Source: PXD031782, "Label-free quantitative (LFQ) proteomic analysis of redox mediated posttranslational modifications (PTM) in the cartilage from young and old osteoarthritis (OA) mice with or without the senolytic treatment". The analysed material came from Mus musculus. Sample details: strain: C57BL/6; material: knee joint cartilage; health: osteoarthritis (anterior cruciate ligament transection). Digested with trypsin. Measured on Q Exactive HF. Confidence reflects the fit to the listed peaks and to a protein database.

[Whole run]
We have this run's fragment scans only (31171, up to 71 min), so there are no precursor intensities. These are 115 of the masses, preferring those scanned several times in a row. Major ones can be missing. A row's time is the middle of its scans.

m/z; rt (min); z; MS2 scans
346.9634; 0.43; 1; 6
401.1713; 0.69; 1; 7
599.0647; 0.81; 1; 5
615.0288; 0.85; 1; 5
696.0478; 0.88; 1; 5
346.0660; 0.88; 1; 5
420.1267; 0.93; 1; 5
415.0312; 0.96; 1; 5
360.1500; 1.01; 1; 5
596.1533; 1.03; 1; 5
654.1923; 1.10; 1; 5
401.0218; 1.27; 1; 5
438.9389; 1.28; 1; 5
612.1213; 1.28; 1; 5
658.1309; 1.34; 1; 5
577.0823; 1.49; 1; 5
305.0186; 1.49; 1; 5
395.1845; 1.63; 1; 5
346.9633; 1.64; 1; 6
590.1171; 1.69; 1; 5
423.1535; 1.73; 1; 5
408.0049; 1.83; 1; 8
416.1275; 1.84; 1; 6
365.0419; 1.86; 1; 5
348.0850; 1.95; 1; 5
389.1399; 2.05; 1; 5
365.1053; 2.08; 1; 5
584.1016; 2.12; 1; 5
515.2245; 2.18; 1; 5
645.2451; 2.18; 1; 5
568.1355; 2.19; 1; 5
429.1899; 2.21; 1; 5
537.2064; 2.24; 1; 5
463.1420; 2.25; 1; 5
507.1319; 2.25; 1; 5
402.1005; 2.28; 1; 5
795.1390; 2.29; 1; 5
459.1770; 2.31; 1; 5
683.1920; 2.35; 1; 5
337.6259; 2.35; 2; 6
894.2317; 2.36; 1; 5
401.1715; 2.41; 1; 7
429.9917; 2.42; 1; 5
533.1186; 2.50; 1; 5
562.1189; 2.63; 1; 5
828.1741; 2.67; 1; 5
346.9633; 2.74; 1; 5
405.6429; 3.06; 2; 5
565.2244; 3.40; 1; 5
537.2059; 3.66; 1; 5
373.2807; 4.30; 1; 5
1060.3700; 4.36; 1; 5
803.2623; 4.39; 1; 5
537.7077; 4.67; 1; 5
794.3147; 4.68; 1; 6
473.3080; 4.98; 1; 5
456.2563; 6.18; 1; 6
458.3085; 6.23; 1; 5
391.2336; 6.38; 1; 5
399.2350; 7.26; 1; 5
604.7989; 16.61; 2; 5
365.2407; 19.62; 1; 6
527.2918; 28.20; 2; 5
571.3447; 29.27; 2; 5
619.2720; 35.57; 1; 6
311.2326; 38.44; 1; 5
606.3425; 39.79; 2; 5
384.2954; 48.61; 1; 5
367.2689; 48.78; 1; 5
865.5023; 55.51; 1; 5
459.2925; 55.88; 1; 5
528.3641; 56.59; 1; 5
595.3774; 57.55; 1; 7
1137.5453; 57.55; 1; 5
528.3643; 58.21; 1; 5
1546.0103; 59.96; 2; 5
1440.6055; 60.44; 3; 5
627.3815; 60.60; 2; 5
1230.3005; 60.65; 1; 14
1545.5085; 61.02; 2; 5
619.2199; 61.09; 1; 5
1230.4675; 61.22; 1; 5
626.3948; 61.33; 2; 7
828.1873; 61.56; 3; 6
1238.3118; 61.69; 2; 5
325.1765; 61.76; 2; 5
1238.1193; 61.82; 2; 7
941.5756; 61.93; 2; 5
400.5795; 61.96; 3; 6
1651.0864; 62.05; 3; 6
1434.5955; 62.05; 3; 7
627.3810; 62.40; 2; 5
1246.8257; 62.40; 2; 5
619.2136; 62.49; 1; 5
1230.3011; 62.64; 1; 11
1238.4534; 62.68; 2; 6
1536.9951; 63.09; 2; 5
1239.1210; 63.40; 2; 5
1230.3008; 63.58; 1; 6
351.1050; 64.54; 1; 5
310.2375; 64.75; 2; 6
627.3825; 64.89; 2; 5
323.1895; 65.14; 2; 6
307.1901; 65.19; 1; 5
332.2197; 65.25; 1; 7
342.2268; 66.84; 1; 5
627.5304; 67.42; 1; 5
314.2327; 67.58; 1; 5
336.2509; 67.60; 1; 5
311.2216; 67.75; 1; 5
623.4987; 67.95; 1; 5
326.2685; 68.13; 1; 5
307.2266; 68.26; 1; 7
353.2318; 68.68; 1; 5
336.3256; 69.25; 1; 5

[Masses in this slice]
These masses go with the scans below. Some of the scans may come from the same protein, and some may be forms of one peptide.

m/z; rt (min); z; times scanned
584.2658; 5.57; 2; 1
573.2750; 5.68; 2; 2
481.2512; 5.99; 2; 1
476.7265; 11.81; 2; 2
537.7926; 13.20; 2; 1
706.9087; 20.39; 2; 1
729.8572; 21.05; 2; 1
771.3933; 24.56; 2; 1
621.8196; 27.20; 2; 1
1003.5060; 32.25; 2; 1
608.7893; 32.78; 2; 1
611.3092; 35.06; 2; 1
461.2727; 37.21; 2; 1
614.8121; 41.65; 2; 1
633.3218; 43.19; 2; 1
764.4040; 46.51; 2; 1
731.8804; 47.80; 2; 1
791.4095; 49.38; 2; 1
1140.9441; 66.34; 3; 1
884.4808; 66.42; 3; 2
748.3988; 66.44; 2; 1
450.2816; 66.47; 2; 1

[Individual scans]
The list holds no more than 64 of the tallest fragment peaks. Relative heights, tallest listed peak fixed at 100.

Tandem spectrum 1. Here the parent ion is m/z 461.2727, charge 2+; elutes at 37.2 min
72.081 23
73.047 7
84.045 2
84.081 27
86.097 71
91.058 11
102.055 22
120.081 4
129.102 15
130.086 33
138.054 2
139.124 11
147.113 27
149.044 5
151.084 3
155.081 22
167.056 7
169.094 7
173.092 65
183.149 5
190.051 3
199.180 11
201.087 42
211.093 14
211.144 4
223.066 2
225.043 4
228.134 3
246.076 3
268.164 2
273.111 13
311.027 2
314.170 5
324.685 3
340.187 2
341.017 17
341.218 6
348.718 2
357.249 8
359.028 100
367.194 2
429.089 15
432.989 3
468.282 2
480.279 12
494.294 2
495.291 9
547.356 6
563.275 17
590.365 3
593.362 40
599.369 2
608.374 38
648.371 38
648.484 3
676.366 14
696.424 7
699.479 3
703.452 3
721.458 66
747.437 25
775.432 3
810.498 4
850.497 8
Likeliest peptide: no confident match

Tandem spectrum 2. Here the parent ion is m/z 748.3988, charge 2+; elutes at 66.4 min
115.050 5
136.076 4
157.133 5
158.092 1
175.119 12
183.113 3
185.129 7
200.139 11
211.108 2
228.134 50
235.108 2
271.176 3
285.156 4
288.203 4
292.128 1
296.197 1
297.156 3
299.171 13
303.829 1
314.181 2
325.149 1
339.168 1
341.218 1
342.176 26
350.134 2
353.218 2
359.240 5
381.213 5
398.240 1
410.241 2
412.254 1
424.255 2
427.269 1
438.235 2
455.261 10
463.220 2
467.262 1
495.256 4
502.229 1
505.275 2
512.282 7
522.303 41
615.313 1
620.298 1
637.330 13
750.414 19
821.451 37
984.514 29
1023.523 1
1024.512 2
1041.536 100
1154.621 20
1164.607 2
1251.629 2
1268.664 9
Likeliest peptide: (carb)-ALNLGYALDYALR (moderate)
Peak identities: y(1) at 175.119; y(2) at 288.203; y(3) at 359.240; y(4) at 522.303; y(5) at 637.330; y(6) at 750.414; y(7) at 821.451; y(8) at 984.514; y(9) at 1041.536; y(10) at 1154.621; y(11) at 1268.664; b(1) at 115.050; b(2) at 228.134; b(3) at 342.176; b(4) at 455.261; b(5) at 512.282; y(1)-NH3 at 158.092; y(2)-NH3 at 271.176; y(4)-NH3 at 505.275; y(5)-NH3 at 620.298; y(9)-H2O at 1023.523; y(9)-NH3 at 1024.512; y(11)-NH3 at 1251.629; b(3)-NH3 at 325.149; b(4)-NH3 at 438.235; b(5)-NH3 at 495.256; a(2) at 200.139; a(3) at 314.181; a(4) at 427.269; int. AL-CO at 157.133; int. AL at 185.129; int. YA at 235.108; int. NLG at 285.156; int. GYA at 292.128; int. LNL at 341.218; int. DYA at 350.134; int. LNLG at 398.240; int. YALD at 463.220; Imm-Y at 136.076

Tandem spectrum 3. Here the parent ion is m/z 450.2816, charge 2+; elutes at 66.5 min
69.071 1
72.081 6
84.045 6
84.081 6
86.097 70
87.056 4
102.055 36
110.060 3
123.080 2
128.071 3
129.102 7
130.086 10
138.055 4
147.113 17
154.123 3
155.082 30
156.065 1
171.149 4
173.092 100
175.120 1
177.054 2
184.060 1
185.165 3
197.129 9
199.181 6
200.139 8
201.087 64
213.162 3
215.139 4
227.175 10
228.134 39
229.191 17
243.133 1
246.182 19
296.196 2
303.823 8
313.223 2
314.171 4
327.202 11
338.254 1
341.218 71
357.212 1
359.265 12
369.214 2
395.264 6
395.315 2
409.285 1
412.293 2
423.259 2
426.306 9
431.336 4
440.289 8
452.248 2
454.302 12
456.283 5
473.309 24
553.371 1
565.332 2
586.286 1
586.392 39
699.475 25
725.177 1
Likeliest peptide: AEILNLVK (very strong)
Peak identities: y(1) at 147.113; y(2) at 246.182; y(3) at 359.265; y(4) at 473.309; y(5) at 586.392; y(6) at 699.475; b(2) at 201.087; b(3) at 314.171; y(1)-H2O at 129.102; y(1)-NH3 at 130.086; y(4)-NH3 at 456.283; a(2) at 173.092; int. IL-CO at 199.181; int. LN-CO at 200.139; int. EI-CO at 215.139; int. IL at 227.175; int. LN at 228.134; int. EI at 243.133; int. NLV at 327.202; int. ILN at 341.218; int. LNLV at 440.289; int. ILNL at 454.302; Imm-V at 72.081; Imm-E-H2O at 84.045; Imm-K-NH3 at 84.081; Imm-L/I at 86.097; Imm-N at 87.056; Imm-E at 102.055

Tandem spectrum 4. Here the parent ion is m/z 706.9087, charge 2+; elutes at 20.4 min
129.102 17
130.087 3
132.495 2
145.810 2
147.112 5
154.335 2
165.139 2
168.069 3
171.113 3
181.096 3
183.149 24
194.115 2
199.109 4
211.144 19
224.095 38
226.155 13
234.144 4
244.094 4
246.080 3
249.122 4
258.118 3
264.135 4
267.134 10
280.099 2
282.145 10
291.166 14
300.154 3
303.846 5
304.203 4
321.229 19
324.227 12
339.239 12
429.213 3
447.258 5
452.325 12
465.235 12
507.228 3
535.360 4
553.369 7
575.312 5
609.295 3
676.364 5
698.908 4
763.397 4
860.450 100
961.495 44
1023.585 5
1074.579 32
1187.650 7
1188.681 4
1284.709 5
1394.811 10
Likeliest peptide: KPILTPSTGAGVGSK (very strong)
Peak identities: y(1) at 147.112; y(2) at 234.144; y(3) at 291.166; y(5) at 447.258; y(7) at 575.312; y(8) at 676.364; y(9) at 763.397; y(10) at 860.450; y(11) at 961.495; y(12) at 1074.579; y(13) at 1187.650; y(14) at 1284.709; b(2) at 226.155; b(3) at 339.239; b(4) at 452.325; b(5) at 553.369; b(11) at 1023.585; y(1)-H2O at 129.102; y(1)-NH3 at 130.087; b(3)-H2O at 321.229; b(5)-H2O at 535.360; int. TP-CO at 171.113; int. TP-H2O at 181.096; int. PI-CO at 183.149; int. TP at 199.109; int. PI at 211.144; int. PIL at 324.227

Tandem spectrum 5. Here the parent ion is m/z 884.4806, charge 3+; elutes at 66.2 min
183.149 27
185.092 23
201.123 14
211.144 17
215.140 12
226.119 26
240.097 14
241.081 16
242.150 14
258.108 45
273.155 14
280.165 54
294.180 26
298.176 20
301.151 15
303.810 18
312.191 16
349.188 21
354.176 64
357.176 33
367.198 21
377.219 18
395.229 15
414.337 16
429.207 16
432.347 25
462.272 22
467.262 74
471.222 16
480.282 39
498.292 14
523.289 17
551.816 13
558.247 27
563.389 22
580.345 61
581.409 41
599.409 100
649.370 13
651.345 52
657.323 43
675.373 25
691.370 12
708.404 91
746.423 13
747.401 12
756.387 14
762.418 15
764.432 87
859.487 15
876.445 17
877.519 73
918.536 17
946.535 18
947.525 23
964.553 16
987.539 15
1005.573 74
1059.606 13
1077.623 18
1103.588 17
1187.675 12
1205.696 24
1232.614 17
Likeliest peptide: SLPSLPQQLIQPLTTYVSGGVQEVP (strong)
Peak identities: y(2) at 215.140; b(2) at 201.123; b(3) at 298.176; b(5) at 498.292; b(9) at 964.553; b(10) at 1077.623; b(11) at 1205.696; b(3)-H2O at 280.165; b(4)-H2O at 367.198; b(5)-H2O at 480.282; b(9)-H2O at 946.535; b(9)-NH3 at 947.525; b(10)-H2O at 1059.606; b(11)-H2O at 1187.675

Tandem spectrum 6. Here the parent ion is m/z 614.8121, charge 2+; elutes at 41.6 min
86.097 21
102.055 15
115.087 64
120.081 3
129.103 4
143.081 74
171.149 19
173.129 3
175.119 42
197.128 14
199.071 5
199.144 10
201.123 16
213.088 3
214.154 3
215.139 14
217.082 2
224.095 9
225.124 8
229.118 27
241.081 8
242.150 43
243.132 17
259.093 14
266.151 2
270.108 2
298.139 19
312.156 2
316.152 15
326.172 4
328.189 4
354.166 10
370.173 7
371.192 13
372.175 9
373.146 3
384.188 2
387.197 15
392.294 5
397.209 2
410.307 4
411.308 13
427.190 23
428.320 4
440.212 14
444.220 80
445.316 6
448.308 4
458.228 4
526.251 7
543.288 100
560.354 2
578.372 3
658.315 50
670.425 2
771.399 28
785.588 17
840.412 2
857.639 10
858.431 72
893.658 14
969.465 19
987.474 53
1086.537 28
Likeliest peptide: (carb)-VVESLDVGPDR (strong)
Peak identities: y(1) at 175.119; y(3) at 387.197; y(4) at 444.220; y(5) at 543.288; y(6) at 658.315; y(7) at 771.399; y(8) at 858.431; y(9) at 987.474; y(10) at 1086.537; b(1) at 143.081; b(2) at 242.150; b(3) at 371.192; b(4) at 458.228; y(3)-NH3 at 370.173; y(4)-NH3 at 427.190; y(9)-H2O at 969.465; b(4)-H2O at 440.212; a(1) at 115.087; a(2) at 214.154; int. SL-CO at 173.129; int. ES-H2O at 199.071; int. SL at 201.123; int. PD at 213.088; int. ES at 217.082; int. VE at 229.118; int. GPD at 270.108; int. VES-H2O at 298.139; int. VES at 316.152; int. LDV at 328.189; Imm-L/I at 86.097; Imm-E at 102.055

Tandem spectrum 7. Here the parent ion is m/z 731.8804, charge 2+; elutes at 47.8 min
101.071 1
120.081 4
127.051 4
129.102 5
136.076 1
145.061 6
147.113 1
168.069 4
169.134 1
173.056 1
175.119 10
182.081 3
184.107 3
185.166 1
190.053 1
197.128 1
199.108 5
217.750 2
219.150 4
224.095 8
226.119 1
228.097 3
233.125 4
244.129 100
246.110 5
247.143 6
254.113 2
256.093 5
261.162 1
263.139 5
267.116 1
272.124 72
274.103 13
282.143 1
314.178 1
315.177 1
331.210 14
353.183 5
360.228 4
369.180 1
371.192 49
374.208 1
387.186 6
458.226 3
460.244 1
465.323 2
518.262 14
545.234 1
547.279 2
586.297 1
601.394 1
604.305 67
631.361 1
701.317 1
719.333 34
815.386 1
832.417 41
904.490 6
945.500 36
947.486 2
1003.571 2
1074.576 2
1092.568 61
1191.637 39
Likeliest peptide: (cam)-DVVFLIDGSEGVR (strong)
Peak identities: y(1) at 175.119; y(3) at 331.210; y(5) at 547.279; y(6) at 604.305; y(7) at 719.333; y(8) at 832.417; y(9) at 945.500; y(10) at 1092.568; y(11) at 1191.637; b(1) at 173.056; b(2) at 272.124; b(3) at 371.192; b(4) at 518.262; y(6)-H2O at 586.297; y(7)-H2O at 701.317; y(8)-NH3 at 815.386; b(2)-H2O at 254.113; b(3)-H2O at 353.183; a(1) at 145.061; a(2) at 244.129; int. VF-CO at 219.150; int. VF at 247.143; int. GSE-H2O at 256.093; int. FL at 261.162; int. GSE at 274.103; int. VFL at 360.228; Imm-F at 120.081

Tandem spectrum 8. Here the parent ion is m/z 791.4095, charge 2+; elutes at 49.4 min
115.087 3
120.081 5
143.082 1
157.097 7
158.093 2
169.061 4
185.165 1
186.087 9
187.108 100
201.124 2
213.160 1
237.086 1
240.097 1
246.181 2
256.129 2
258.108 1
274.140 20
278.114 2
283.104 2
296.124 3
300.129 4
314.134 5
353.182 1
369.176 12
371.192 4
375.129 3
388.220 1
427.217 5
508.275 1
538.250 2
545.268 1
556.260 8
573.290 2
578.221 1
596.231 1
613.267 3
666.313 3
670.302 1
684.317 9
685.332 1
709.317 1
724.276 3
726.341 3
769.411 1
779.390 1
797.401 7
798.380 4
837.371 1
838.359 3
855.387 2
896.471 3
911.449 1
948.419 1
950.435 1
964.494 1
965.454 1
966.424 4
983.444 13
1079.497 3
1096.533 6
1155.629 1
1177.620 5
Likeliest peptide: NANPSELEQIVLSPA (very strong)
Peak identities: y(2) at 187.108; y(3) at 274.140; b(2) at 186.087; b(3) at 300.129; b(7) at 726.341; b(8) at 855.387; b(9) at 983.444; b(10) at 1096.533; y(3)-H2O at 256.129; b(2)-NH3 at 169.061; b(3)-NH3 at 283.104; b(6)-NH3 at 596.231; b(7)-NH3 at 709.317; b(8)-H2O at 837.371; b(8)-NH3 at 838.359; b(9)-NH3 at 966.424; b(10)-NH3 at 1079.497; a(2) at 158.093; int. IV-CO at 185.165; int. LS at 201.124; int. IV at 213.160; int. EQ-H2O at 240.097; int. EQ at 258.108; int. PSE-H2O at 296.124; int. PSE at 314.134; int. LEQ-H2O at 353.182; int. LEQ at 371.192; int. PSEL at 427.217; int. PSELE at 556.260; int. PSELEQ at 684.317

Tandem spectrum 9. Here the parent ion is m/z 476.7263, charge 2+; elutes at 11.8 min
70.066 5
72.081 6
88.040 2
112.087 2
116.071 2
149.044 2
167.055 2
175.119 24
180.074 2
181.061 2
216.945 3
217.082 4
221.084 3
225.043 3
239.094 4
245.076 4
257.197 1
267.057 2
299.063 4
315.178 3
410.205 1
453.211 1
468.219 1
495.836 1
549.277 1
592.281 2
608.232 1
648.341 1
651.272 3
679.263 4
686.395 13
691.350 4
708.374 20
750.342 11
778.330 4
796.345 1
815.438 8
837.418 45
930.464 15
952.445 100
Likeliest peptide: DEVQNAVR, carrying a sodium ion in place of a proton (+21.982 Da) at an undetermined site (strong)
Peak identities: y(1) at 175.119; y(6) at 686.395; y(7) at 837.418; b(2) at 267.057; b(5) at 608.232; b(6) at 679.263; b(7) at 778.330; y(7)-H2O 2+ at 410.205; a(1) at 88.040; a(6) at 651.272; a(7) at 750.342; precursor-NH3 2+ at 468.219; precursor at 952.445; Imm-V at 72.081; Imm-R-NH3 at 112.087

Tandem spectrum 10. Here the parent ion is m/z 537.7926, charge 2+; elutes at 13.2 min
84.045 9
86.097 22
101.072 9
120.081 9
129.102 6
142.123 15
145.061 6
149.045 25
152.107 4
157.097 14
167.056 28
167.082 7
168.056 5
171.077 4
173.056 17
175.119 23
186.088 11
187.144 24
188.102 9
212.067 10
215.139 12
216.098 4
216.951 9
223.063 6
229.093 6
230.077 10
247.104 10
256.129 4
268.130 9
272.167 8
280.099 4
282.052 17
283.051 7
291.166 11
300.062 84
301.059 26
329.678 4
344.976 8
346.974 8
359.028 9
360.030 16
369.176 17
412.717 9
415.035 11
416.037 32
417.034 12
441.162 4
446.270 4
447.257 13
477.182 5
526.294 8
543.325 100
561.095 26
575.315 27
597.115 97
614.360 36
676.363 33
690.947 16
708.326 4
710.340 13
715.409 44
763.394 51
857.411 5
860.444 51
Compared with scan 4, this peptide measures about 338.23 Da lighter. Shared peaks include that scan's y(3), y(5), y(7), y(8), y(9) and y(10). Shifted by that mass: scan 4's b(5) to 215.139 (b(2) here).
Likeliest peptide: LTPSTGAGVGSK (very strong)
Peak identities: y(3) at 291.166; y(5) at 447.257; y(7) at 575.315; y(8) at 676.363; y(9) at 763.394; y(10) at 860.444; b(2) at 215.139; y(1)-H2O at 129.102; y(8)-H2O 2+ at 329.678; a(2) at 187.144; int. GAG at 186.088; Imm-L/I at 86.097

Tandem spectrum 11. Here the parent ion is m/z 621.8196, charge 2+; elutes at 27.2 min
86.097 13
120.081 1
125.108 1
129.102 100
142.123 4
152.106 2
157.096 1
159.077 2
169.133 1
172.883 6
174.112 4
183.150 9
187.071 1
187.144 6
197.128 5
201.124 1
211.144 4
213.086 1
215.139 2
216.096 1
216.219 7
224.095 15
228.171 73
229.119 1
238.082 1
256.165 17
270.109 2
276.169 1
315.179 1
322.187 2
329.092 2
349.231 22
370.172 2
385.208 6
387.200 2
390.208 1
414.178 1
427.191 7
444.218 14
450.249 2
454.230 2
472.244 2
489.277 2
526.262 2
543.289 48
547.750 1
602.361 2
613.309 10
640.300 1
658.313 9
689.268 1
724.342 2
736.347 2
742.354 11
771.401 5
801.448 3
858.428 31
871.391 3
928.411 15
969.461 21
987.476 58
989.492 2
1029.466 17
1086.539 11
Against scan 6, the neutral mass is about 14.02 Da heavier. Shared peaks include scan 6's y(3), y(4), y(5), y(6), y(7), y(8), y(9) and y(10). Shifted by that mass: that scan's b(1) to 157.096, b(2) to 256.165, b(3) to 385.208, b(4) to 472.244.
Likeliest peptide: (cam)-VVESLDVGPDR (strong)
Peak identities: y(3) at 387.200; y(4) at 444.218; y(5) at 543.289; y(6) at 658.313; y(7) at 771.401; y(8) at 858.428; y(9) at 987.476; y(10) at 1086.539; b(1) at 157.096; b(2) at 256.165; b(3) at 385.208; b(4) at 472.244; y(3)-NH3 at 370.172; y(4)-NH3 at 427.191; y(5)-NH3 at 526.262; y(6)-H2O at 640.300; y(9)-H2O at 969.461; b(4)-H2O at 454.230; a(1) at 129.102; a(2) at 228.171; precursor-NH3 2+ at 613.309; int. SL at 201.124; int. PD at 213.086; int. VE at 229.119; int. GPD at 270.109; Imm-L/I at 86.097

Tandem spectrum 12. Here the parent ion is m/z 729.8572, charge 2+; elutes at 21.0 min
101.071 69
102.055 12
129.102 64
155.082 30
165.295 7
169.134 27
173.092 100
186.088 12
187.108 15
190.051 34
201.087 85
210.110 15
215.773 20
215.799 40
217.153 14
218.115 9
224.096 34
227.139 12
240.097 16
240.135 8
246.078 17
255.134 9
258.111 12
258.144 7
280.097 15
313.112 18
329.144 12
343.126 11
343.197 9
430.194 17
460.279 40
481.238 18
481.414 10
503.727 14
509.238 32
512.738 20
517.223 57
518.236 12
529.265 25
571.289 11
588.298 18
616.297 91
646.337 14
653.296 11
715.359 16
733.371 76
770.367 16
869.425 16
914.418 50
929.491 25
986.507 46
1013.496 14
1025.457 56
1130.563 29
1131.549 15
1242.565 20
Likeliest peptide: AEQGSGPVSGEKDVV (very strong)
Peak identities: y(2) at 217.153; y(4) at 460.279; y(6) at 646.337; y(7) at 733.371; y(9) at 929.491; y(10) at 986.507; y(12) at 1130.563; b(2) at 201.087; b(3) at 329.144; b(13) at 1242.565; y(7)-H2O at 715.359; a(2) at 173.092; int. KDV at 343.197; int. GEKD at 430.194; Imm-Q at 101.071; Imm-E at 102.055

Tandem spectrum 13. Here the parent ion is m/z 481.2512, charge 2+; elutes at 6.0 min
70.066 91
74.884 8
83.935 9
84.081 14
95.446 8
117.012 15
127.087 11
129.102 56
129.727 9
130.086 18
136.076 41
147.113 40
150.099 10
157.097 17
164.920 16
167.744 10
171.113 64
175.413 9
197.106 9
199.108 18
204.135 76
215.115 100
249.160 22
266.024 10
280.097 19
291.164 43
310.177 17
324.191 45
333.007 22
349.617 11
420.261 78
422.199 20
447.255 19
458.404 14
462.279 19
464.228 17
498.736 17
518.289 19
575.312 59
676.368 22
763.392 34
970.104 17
Compared with scan 10, this peptide measures about 113.08 Da lighter. The peaks in common include scan 10's y(3), y(5), y(7), y(8) and y(9).
Likeliest peptide: TPSTGAGVGSK (very strong)
Peak identities: y(1) at 147.113; y(3) at 291.164; y(5) at 447.255; y(6) at 518.289; y(7) at 575.312; y(8) at 676.368; y(9) at 763.392; b(2) at 199.108; y(1)-H2O at 129.102; y(1)-NH3 at 130.086; a(2) at 171.113; Imm-P at 70.066; Imm-K-NH3 at 84.081

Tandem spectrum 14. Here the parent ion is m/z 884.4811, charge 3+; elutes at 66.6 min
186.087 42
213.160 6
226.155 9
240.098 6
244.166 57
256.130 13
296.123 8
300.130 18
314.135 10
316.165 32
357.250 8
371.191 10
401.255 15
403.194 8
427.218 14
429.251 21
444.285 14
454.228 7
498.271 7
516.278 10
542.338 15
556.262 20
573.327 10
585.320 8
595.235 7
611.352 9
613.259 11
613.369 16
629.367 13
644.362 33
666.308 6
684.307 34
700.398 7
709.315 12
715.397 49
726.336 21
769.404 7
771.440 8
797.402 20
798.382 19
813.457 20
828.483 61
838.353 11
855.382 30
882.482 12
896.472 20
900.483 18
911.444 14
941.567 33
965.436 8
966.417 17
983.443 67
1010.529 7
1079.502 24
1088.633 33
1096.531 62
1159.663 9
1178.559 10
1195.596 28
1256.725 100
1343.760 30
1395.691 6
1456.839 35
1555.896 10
Against scan 8, the neutral mass is about 1069.62 Da heavier. The peaks in common include scan 8's b(2), b(3), b(7), b(8), b(9) and b(10). Moved by the same mass: scan 8's y(2) to 1256.725 (y(12) here), y(3) to 1343.760 (y(13) here).
Likeliest peptide: NANPSELEQIVLSPAFILAAESLPK (very strong)
Peak identities: y(2) at 244.166; y(3) at 357.250; y(4) at 444.285; y(5) at 573.327; y(6) at 644.362; y(7) at 715.397; y(8) at 828.483; y(9) at 941.567; y(10) at 1088.633; y(11) at 1159.663; y(12) at 1256.725; y(13) at 1343.760; y(14) at 1456.839; y(15) at 1555.896; b(2) at 186.087; b(3) at 300.130; b(6) at 613.259; b(7) at 726.336; b(8) at 855.382; b(9) at 983.443; b(10) at 1096.531; b(11) at 1195.596; y(2)-H2O at 226.155; b(7)-NH3 at 709.315; b(8)-NH3 at 838.353; b(9)-H2O at 965.436; b(9)-NH3 at 966.417; b(10)-NH3 at 1079.502; b(11)-NH3 at 1178.559; int. IV at 213.160; int. SPA at 256.130; int. PSE-H2O at 296.123; int. PSE at 314.135; int. PAF at 316.165; int. LEQ at 371.191; int. PSEL at 427.218; int. PAFI at 429.251; int. PSELE at 556.262; int. PAFILA at 613.369

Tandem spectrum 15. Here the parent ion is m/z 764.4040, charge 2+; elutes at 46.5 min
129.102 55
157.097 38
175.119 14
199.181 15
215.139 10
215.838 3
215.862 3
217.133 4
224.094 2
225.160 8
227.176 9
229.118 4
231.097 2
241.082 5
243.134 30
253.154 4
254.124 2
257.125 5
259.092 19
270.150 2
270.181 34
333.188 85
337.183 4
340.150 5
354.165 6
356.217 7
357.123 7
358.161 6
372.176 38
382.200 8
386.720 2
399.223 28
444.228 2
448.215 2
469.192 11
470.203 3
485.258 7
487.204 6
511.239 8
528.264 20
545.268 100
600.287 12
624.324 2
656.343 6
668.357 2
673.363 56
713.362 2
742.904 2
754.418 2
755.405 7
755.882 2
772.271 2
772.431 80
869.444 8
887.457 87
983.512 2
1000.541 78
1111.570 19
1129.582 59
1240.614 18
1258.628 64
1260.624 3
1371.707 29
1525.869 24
Likeliest peptide: (carb)-IIEELDVKPDGTR (strong)
Peak identities: y(1) at 175.119; y(3) at 333.188; y(4) at 448.215; y(5) at 545.268; y(6) at 673.363; y(6) 2+ at 337.183; y(7) at 772.431; y(7) 2+ at 386.720; y(8) at 887.457; y(8) 2+ at 444.228; y(9) at 1000.541; y(10) at 1129.582; y(11) at 1258.628; y(12) at 1371.707; b(1) at 157.097; b(2) at 270.181; b(3) at 399.223; b(4) at 528.264; y(6)-NH3 at 656.343; y(7)-H2O at 754.418; y(8)-H2O at 869.444; y(9)-NH3 at 983.512; y(10)-H2O at 1111.570; y(11)-H2O at 1240.614; a(1) at 129.102; precursor-H2O 2+ at 755.405; int. IE-CO at 215.139; int. LD at 229.118; int. EE-CO at 231.097; int. EE-H2O at 241.082; int. IE at 243.134; int. EE at 259.092; int. ELD-H2O at 340.150; int. IEE-H2O at 354.165; int. ELD at 358.161; int. IEE at 372.176; int. IEEL at 485.258; int. EELD at 487.204

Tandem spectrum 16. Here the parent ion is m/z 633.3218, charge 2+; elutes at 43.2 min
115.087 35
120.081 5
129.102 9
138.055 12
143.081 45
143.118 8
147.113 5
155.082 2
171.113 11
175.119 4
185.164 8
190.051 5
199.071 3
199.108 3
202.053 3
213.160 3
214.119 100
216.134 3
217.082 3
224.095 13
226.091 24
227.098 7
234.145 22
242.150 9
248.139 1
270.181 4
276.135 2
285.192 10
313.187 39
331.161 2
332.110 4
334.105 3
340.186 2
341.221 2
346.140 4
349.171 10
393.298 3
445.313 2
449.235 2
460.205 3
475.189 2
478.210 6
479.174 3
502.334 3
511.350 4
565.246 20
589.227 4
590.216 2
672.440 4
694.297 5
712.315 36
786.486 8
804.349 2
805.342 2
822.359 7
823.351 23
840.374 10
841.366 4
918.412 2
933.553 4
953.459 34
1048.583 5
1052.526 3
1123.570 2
Likeliest peptide: (carb)-VAVIQFSEDSK (strong)
Peak identities: y(1) at 147.113; y(2) at 234.145; y(3) at 349.171; y(4) at 478.210; y(5) at 565.246; y(6) at 712.315; y(7) at 840.374; y(8) at 953.459; y(9) at 1052.526; y(10) at 1123.570; b(1) at 143.081; b(2) at 214.119; b(3) at 313.187; y(1)-H2O at 129.102; y(2)-H2O at 216.134; y(3)-H2O at 331.161; y(4)-H2O at 460.205; y(6)-H2O at 694.297; y(7)-H2O at 822.359; y(7)-NH3 at 823.351; a(1) at 115.087; a(3) at 285.192; int. AV-CO at 143.118; int. AV at 171.113; int. VI-CO at 185.164; int. SE-H2O at 199.071; int. VI at 213.160; int. SE at 217.082; int. IQ at 242.150; int. QF-CO at 248.139; int. QF at 276.135; int. SED at 332.110; int. FSED at 479.174; Imm-F at 120.081

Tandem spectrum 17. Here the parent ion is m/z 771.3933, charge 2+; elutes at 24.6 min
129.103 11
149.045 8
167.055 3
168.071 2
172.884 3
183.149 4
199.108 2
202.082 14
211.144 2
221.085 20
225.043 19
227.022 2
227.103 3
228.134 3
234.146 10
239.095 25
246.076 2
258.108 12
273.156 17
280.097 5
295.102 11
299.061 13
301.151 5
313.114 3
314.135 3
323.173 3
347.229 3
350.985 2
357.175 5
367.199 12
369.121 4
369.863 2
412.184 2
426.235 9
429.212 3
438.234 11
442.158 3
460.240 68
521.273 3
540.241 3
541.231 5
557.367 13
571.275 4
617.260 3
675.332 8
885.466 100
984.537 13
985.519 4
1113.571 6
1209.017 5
Likeliest peptide: SGGVQEVPLSQPESK (very strong)
Peak identities: y(2) at 234.146; y(4) at 460.240; y(6) at 675.332; y(8) at 885.466; y(9) at 984.537; y(10) at 1113.571; b(3) at 202.082; b(4) at 301.151; b(5) at 429.212; y(1)-H2O at 129.103; y(5)-NH3 at 571.275; b(5)-NH3 at 412.184; b(6)-H2O at 540.241; b(6)-NH3 at 541.231; a(4) at 273.156; int. PL-CO at 183.149; int. PE-CO at 199.108; int. PL at 211.144; int. PE at 227.103; int. VQ at 228.134; int. QE at 258.108; int. PES at 314.135; int. VQE at 357.175; int. PLSQ at 426.235

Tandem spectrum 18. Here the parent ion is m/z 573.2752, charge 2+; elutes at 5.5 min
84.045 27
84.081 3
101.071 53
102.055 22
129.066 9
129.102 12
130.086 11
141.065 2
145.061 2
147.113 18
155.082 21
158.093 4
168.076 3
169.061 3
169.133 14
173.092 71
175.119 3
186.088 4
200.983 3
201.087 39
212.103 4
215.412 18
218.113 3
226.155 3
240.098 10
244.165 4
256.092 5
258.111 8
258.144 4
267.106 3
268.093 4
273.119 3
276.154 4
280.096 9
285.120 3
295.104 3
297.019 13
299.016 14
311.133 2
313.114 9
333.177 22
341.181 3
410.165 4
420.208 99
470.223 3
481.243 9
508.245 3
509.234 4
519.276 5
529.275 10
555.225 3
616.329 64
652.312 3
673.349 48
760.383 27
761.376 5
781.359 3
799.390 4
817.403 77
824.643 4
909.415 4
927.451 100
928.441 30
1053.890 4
Against scan 12, the neutral mass is about 313.16 Da lighter. The peaks in common include scan 12's b(2). Moved by the same mass: scan 12's y(4) to 147.113 (y(1) here), y(6) to 333.177 (y(3) here), y(7) to 420.208 (y(4) here), y(9) to 616.329 (y(6) here), y(10) to 673.349 (y(7) here).
Likeliest peptide: AEQGSGPVSGEK (very strong)
Peak identities: y(1) at 147.113; y(2) at 276.154; y(3) at 333.177; y(4) at 420.208; y(5) at 519.276; y(6) at 616.329; y(7) at 673.349; y(8) at 760.383; y(9) at 817.403; b(2) at 201.087; y(1)-H2O at 129.102; y(1)-NH3 at 130.086; y(2)-H2O at 258.144; y(9)-H2O at 799.390; y(10)-H2O at 927.451; y(10)-NH3 at 928.441; b(3)-H2O at 311.133; a(2) at 173.092; int. GS at 145.061; int. GP at 155.082; int. QG-CO at 158.093; int. QG at 186.088; int. QGS at 273.119; int. SGPV at 341.181; int. PVSGE at 470.223; Imm-E-H2O at 84.045; Imm-K-NH3 at 84.081; Imm-Q at 101.071; Imm-E at 102.055

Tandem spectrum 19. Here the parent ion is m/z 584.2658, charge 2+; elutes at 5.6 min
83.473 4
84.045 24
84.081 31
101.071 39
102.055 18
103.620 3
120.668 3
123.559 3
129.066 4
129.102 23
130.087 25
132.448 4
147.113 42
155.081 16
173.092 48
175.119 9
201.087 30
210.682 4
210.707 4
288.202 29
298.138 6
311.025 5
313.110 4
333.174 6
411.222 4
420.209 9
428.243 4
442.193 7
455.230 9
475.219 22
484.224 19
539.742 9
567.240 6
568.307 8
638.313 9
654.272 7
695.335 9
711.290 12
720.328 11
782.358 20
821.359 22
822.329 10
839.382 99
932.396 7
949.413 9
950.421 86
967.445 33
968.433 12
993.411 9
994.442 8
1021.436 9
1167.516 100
Against scan 18, the neutral mass is about 21.98 Da heavier. Recurring here: that scan's b(2) and y(1). Shifted by that mass: scan 18's y(2) to 298.138, y(4) to 442.193, y(6) to 638.313, y(7) to 695.335, y(8) to 782.358.
Likeliest peptide: AEQGSGPVSGEK, carrying a sodium ion in place of a proton (+21.982 Da) at an undetermined site (strong)
Peak identities: y(1) at 147.113; y(2) at 298.138; y(4) at 442.193; y(6) at 638.313; y(7) at 695.335; y(8) at 782.358; y(9) at 839.382; y(10) at 967.445; y(10) 2+ at 484.224; b(2) at 201.087; b(11) at 1021.436; y(1)-H2O at 129.102; y(1)-NH3 at 130.087; y(10)-NH3 at 950.421; y(10)-H2O 2+ at 475.219; y(11)-H2O 2+ at 539.742; a(2) at 173.092; int. GP at 155.081; Imm-E-H2O at 84.045; Imm-K-NH3 at 84.081; Imm-Q at 101.071; Imm-E at 102.055

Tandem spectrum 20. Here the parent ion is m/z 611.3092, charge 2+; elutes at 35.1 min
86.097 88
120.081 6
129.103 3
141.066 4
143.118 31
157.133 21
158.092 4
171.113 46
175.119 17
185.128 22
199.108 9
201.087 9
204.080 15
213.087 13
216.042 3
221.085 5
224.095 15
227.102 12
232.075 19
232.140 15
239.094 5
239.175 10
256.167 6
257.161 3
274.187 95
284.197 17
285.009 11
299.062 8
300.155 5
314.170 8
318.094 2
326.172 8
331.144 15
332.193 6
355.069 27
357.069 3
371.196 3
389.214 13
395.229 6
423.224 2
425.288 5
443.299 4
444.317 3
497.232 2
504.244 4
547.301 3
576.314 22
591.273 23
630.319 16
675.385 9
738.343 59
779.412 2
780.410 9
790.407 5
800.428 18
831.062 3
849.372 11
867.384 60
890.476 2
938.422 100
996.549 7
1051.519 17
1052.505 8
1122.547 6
Likeliest peptide: VAIAQ(deam)FSDDVR (very strong)
Peak identities: y(1) at 175.119; y(2) at 274.187; y(3) at 389.214; y(4) at 504.244; y(5) at 591.273; y(6) at 738.343; y(7) at 867.384; y(8) at 938.422; y(10) at 1122.547; b(2) at 171.113; b(3) at 284.197; y(1)-NH3 at 158.092; y(2)-NH3 at 257.161; y(7)-H2O at 849.372; a(2) at 143.118; int. AI-CO at 157.133; int. AI at 185.128; int. AQ(deam) at 201.087; int. AIA at 256.167; int. IAQ(deam) at 314.170; int. SDD at 318.094; Imm-L/I at 86.097; Imm-F at 120.081

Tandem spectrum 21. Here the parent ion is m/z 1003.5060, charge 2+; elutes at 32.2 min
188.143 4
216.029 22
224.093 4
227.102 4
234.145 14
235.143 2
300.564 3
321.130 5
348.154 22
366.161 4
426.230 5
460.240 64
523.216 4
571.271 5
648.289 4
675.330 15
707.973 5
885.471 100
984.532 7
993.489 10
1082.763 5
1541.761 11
Relative to scan 17, this peptide measures about 464.23 Da heavier. Shared peaks include that scan's y(2), y(4), y(6), y(8) and y(9).
Likeliest peptide: TTYVSGGVQEVPLSQPESK (strong)
Peak identities: y(2) at 234.145; y(4) at 460.240; y(6) at 675.330; y(8) at 885.471; y(9) at 984.532; y(15) at 1541.761; b(3) at 366.161; y(5)-NH3 at 571.271; b(3)-H2O at 348.154; b(7)-H2O at 648.289; int. PE at 227.102

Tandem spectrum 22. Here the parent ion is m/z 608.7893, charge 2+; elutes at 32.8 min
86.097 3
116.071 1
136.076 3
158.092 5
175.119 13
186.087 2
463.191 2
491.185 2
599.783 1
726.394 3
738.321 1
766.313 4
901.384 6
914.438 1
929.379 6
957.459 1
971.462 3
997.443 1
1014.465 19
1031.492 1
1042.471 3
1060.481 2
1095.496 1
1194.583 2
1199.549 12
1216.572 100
Likeliest peptide: NAGPEFQYIR, carrying a sodium ion in place of a proton (+21.982 Da) at an undetermined site (strong)
Peak identities: y(1) at 175.119; y(5) at 726.394; y(8) at 1031.492; b(2) at 186.087; b(5) at 491.185; b(7) at 766.313; b(8) at 929.379; y(8)-NH3 at 1014.465; a(2) at 158.092; a(5) at 463.191; a(7) at 738.321; a(8) at 901.384; precursor-H2O 2+ at 599.783; precursor at 1216.572; Imm-L/I at 86.097; Imm-Y at 136.076

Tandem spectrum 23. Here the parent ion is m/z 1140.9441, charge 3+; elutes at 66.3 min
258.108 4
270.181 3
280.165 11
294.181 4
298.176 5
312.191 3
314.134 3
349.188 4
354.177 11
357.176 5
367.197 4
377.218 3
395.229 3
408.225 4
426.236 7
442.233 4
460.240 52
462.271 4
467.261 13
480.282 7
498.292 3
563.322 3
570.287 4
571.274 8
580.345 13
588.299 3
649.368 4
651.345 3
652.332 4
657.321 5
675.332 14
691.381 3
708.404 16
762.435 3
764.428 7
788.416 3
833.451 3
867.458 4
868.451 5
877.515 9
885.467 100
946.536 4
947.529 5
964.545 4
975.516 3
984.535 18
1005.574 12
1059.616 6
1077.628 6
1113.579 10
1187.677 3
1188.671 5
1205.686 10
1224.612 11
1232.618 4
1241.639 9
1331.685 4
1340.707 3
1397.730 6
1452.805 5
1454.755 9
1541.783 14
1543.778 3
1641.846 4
Against scan 5, this peptide measures about 769.39 Da heavier. Recurring here: scan 5's b(3), b(5), b(9), b(10) and b(11). Moved by the same mass: scan 5's y(2) to 984.535 (y(9) here).
Likeliest peptide: SLPSLPQQLIQPLTTYVSGGVQEVPLSQPESK (very strong)
Peak identities: y(4) at 460.240; y(5) at 588.299; y(6) at 675.332; y(7) at 788.416; y(8) at 885.467; y(9) at 984.535; y(10) at 1113.579; y(11) at 1241.639; y(12) at 1340.707; y(13) at 1397.730; y(14) at 1454.755; y(15) at 1541.783; b(3) at 298.176; b(5) at 498.292; b(9) at 964.545; b(10) at 1077.628; b(11) at 1205.686; y(4)-H2O at 442.233; y(5)-H2O at 570.287; y(5)-NH3 at 571.274; y(6)-H2O at 657.321; y(8)-H2O at 867.458; y(11)-NH3 at 1224.612; b(3)-H2O at 280.165; b(4)-H2O at 367.197; b(5)-H2O at 480.282; b(8)-H2O at 833.451; b(9)-H2O at 946.536; b(10)-H2O at 1059.616; b(11)-H2O at 1187.677; b(11)-NH3 at 1188.671; a(3) at 270.181; int. QE at 258.108; int. PLT-H2O at 294.181; int. PLT at 312.191; int. PES at 314.134; int. PQQ at 354.177; int. VQE at 357.176; int. PSLP at 395.229; int. SLPQ at 426.236; int. LPQQ at 467.261; int. PQQLI at 580.345; int. PSLPQQ at 651.345; int. PLSQPE at 652.332; int. PQQLIQ at 708.404

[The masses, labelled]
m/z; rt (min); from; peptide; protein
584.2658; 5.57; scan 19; AEQGSGPVSGEK with a sodium ion in place of a proton (+21.982 Da); the site is not settled; Col6a3
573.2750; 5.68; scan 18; AEQGSGPVSGEK; Col6a3
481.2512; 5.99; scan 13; TPSTGAGVGSK; Col6a3
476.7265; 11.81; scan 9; DEVQNAVR + a sodium ion in place of a proton (+21.982 Da) (site open); Col6a3
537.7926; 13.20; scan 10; LTPSTGAGVGSK; Col6a3
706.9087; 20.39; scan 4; KPILTPSTGAGVGSK; Col6a3
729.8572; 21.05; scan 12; AEQGSGPVSGEKDVV; Col6a3
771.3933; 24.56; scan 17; SGGVQEVPLSQPESK; Col6a3
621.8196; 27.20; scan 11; (cam)-VVESLDVGPDR; Col6a3
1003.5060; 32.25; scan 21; TTYVSGGVQEVPLSQPESK; Col6a3
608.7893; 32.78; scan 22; NAGPEFQYIR with a sodium ion in place of a proton (+21.982 Da) (unlocalised); Col6a3
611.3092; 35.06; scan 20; VAIAQ(deam)FSDDVR; Col6a3
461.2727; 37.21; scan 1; unlabelled; -
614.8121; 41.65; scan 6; (carb)-VVESLDVGPDR; Col6a3
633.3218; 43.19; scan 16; (carb)-VAVIQFSEDSK; Col6a3
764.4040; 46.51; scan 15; (carb)-IIEELDVKPDGTR; Col6a3
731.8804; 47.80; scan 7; (cam)-DVVFLIDGSEGVR; Col6a3
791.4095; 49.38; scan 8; NANPSELEQIVLSPA; Col6a3
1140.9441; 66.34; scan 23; SLPSLPQQLIQPLTTYVSGGVQEVPLSQPESK; Col6a3
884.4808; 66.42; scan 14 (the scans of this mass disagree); NANPSELEQIVLSPAFILAAESLPK; Col6a3
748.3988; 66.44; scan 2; (carb)-ALNLGYALDYALR (uncertain); Col6a3, if the peptide is right
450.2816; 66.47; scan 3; AEILNLVK; Col6a3

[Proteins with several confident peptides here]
- Scans 3, 4, 5, 6, 7, 8, 9, 10, 11, 12, 13, 14, 15, 16, 17, 18, 19, 20, 21, 22 and 23: 19 peptides of Collagen alpha-3(VI) chain (Col6a3, E9PWQ3). These scans cover residues 803-834, 861-884, 896-903, 976-1000, 1014-1038, 1051-1061, 1214-1228, 1240-1249, 1268-1278 and 1290-1297 of its 3284 residues. Scan 2 may belong here too.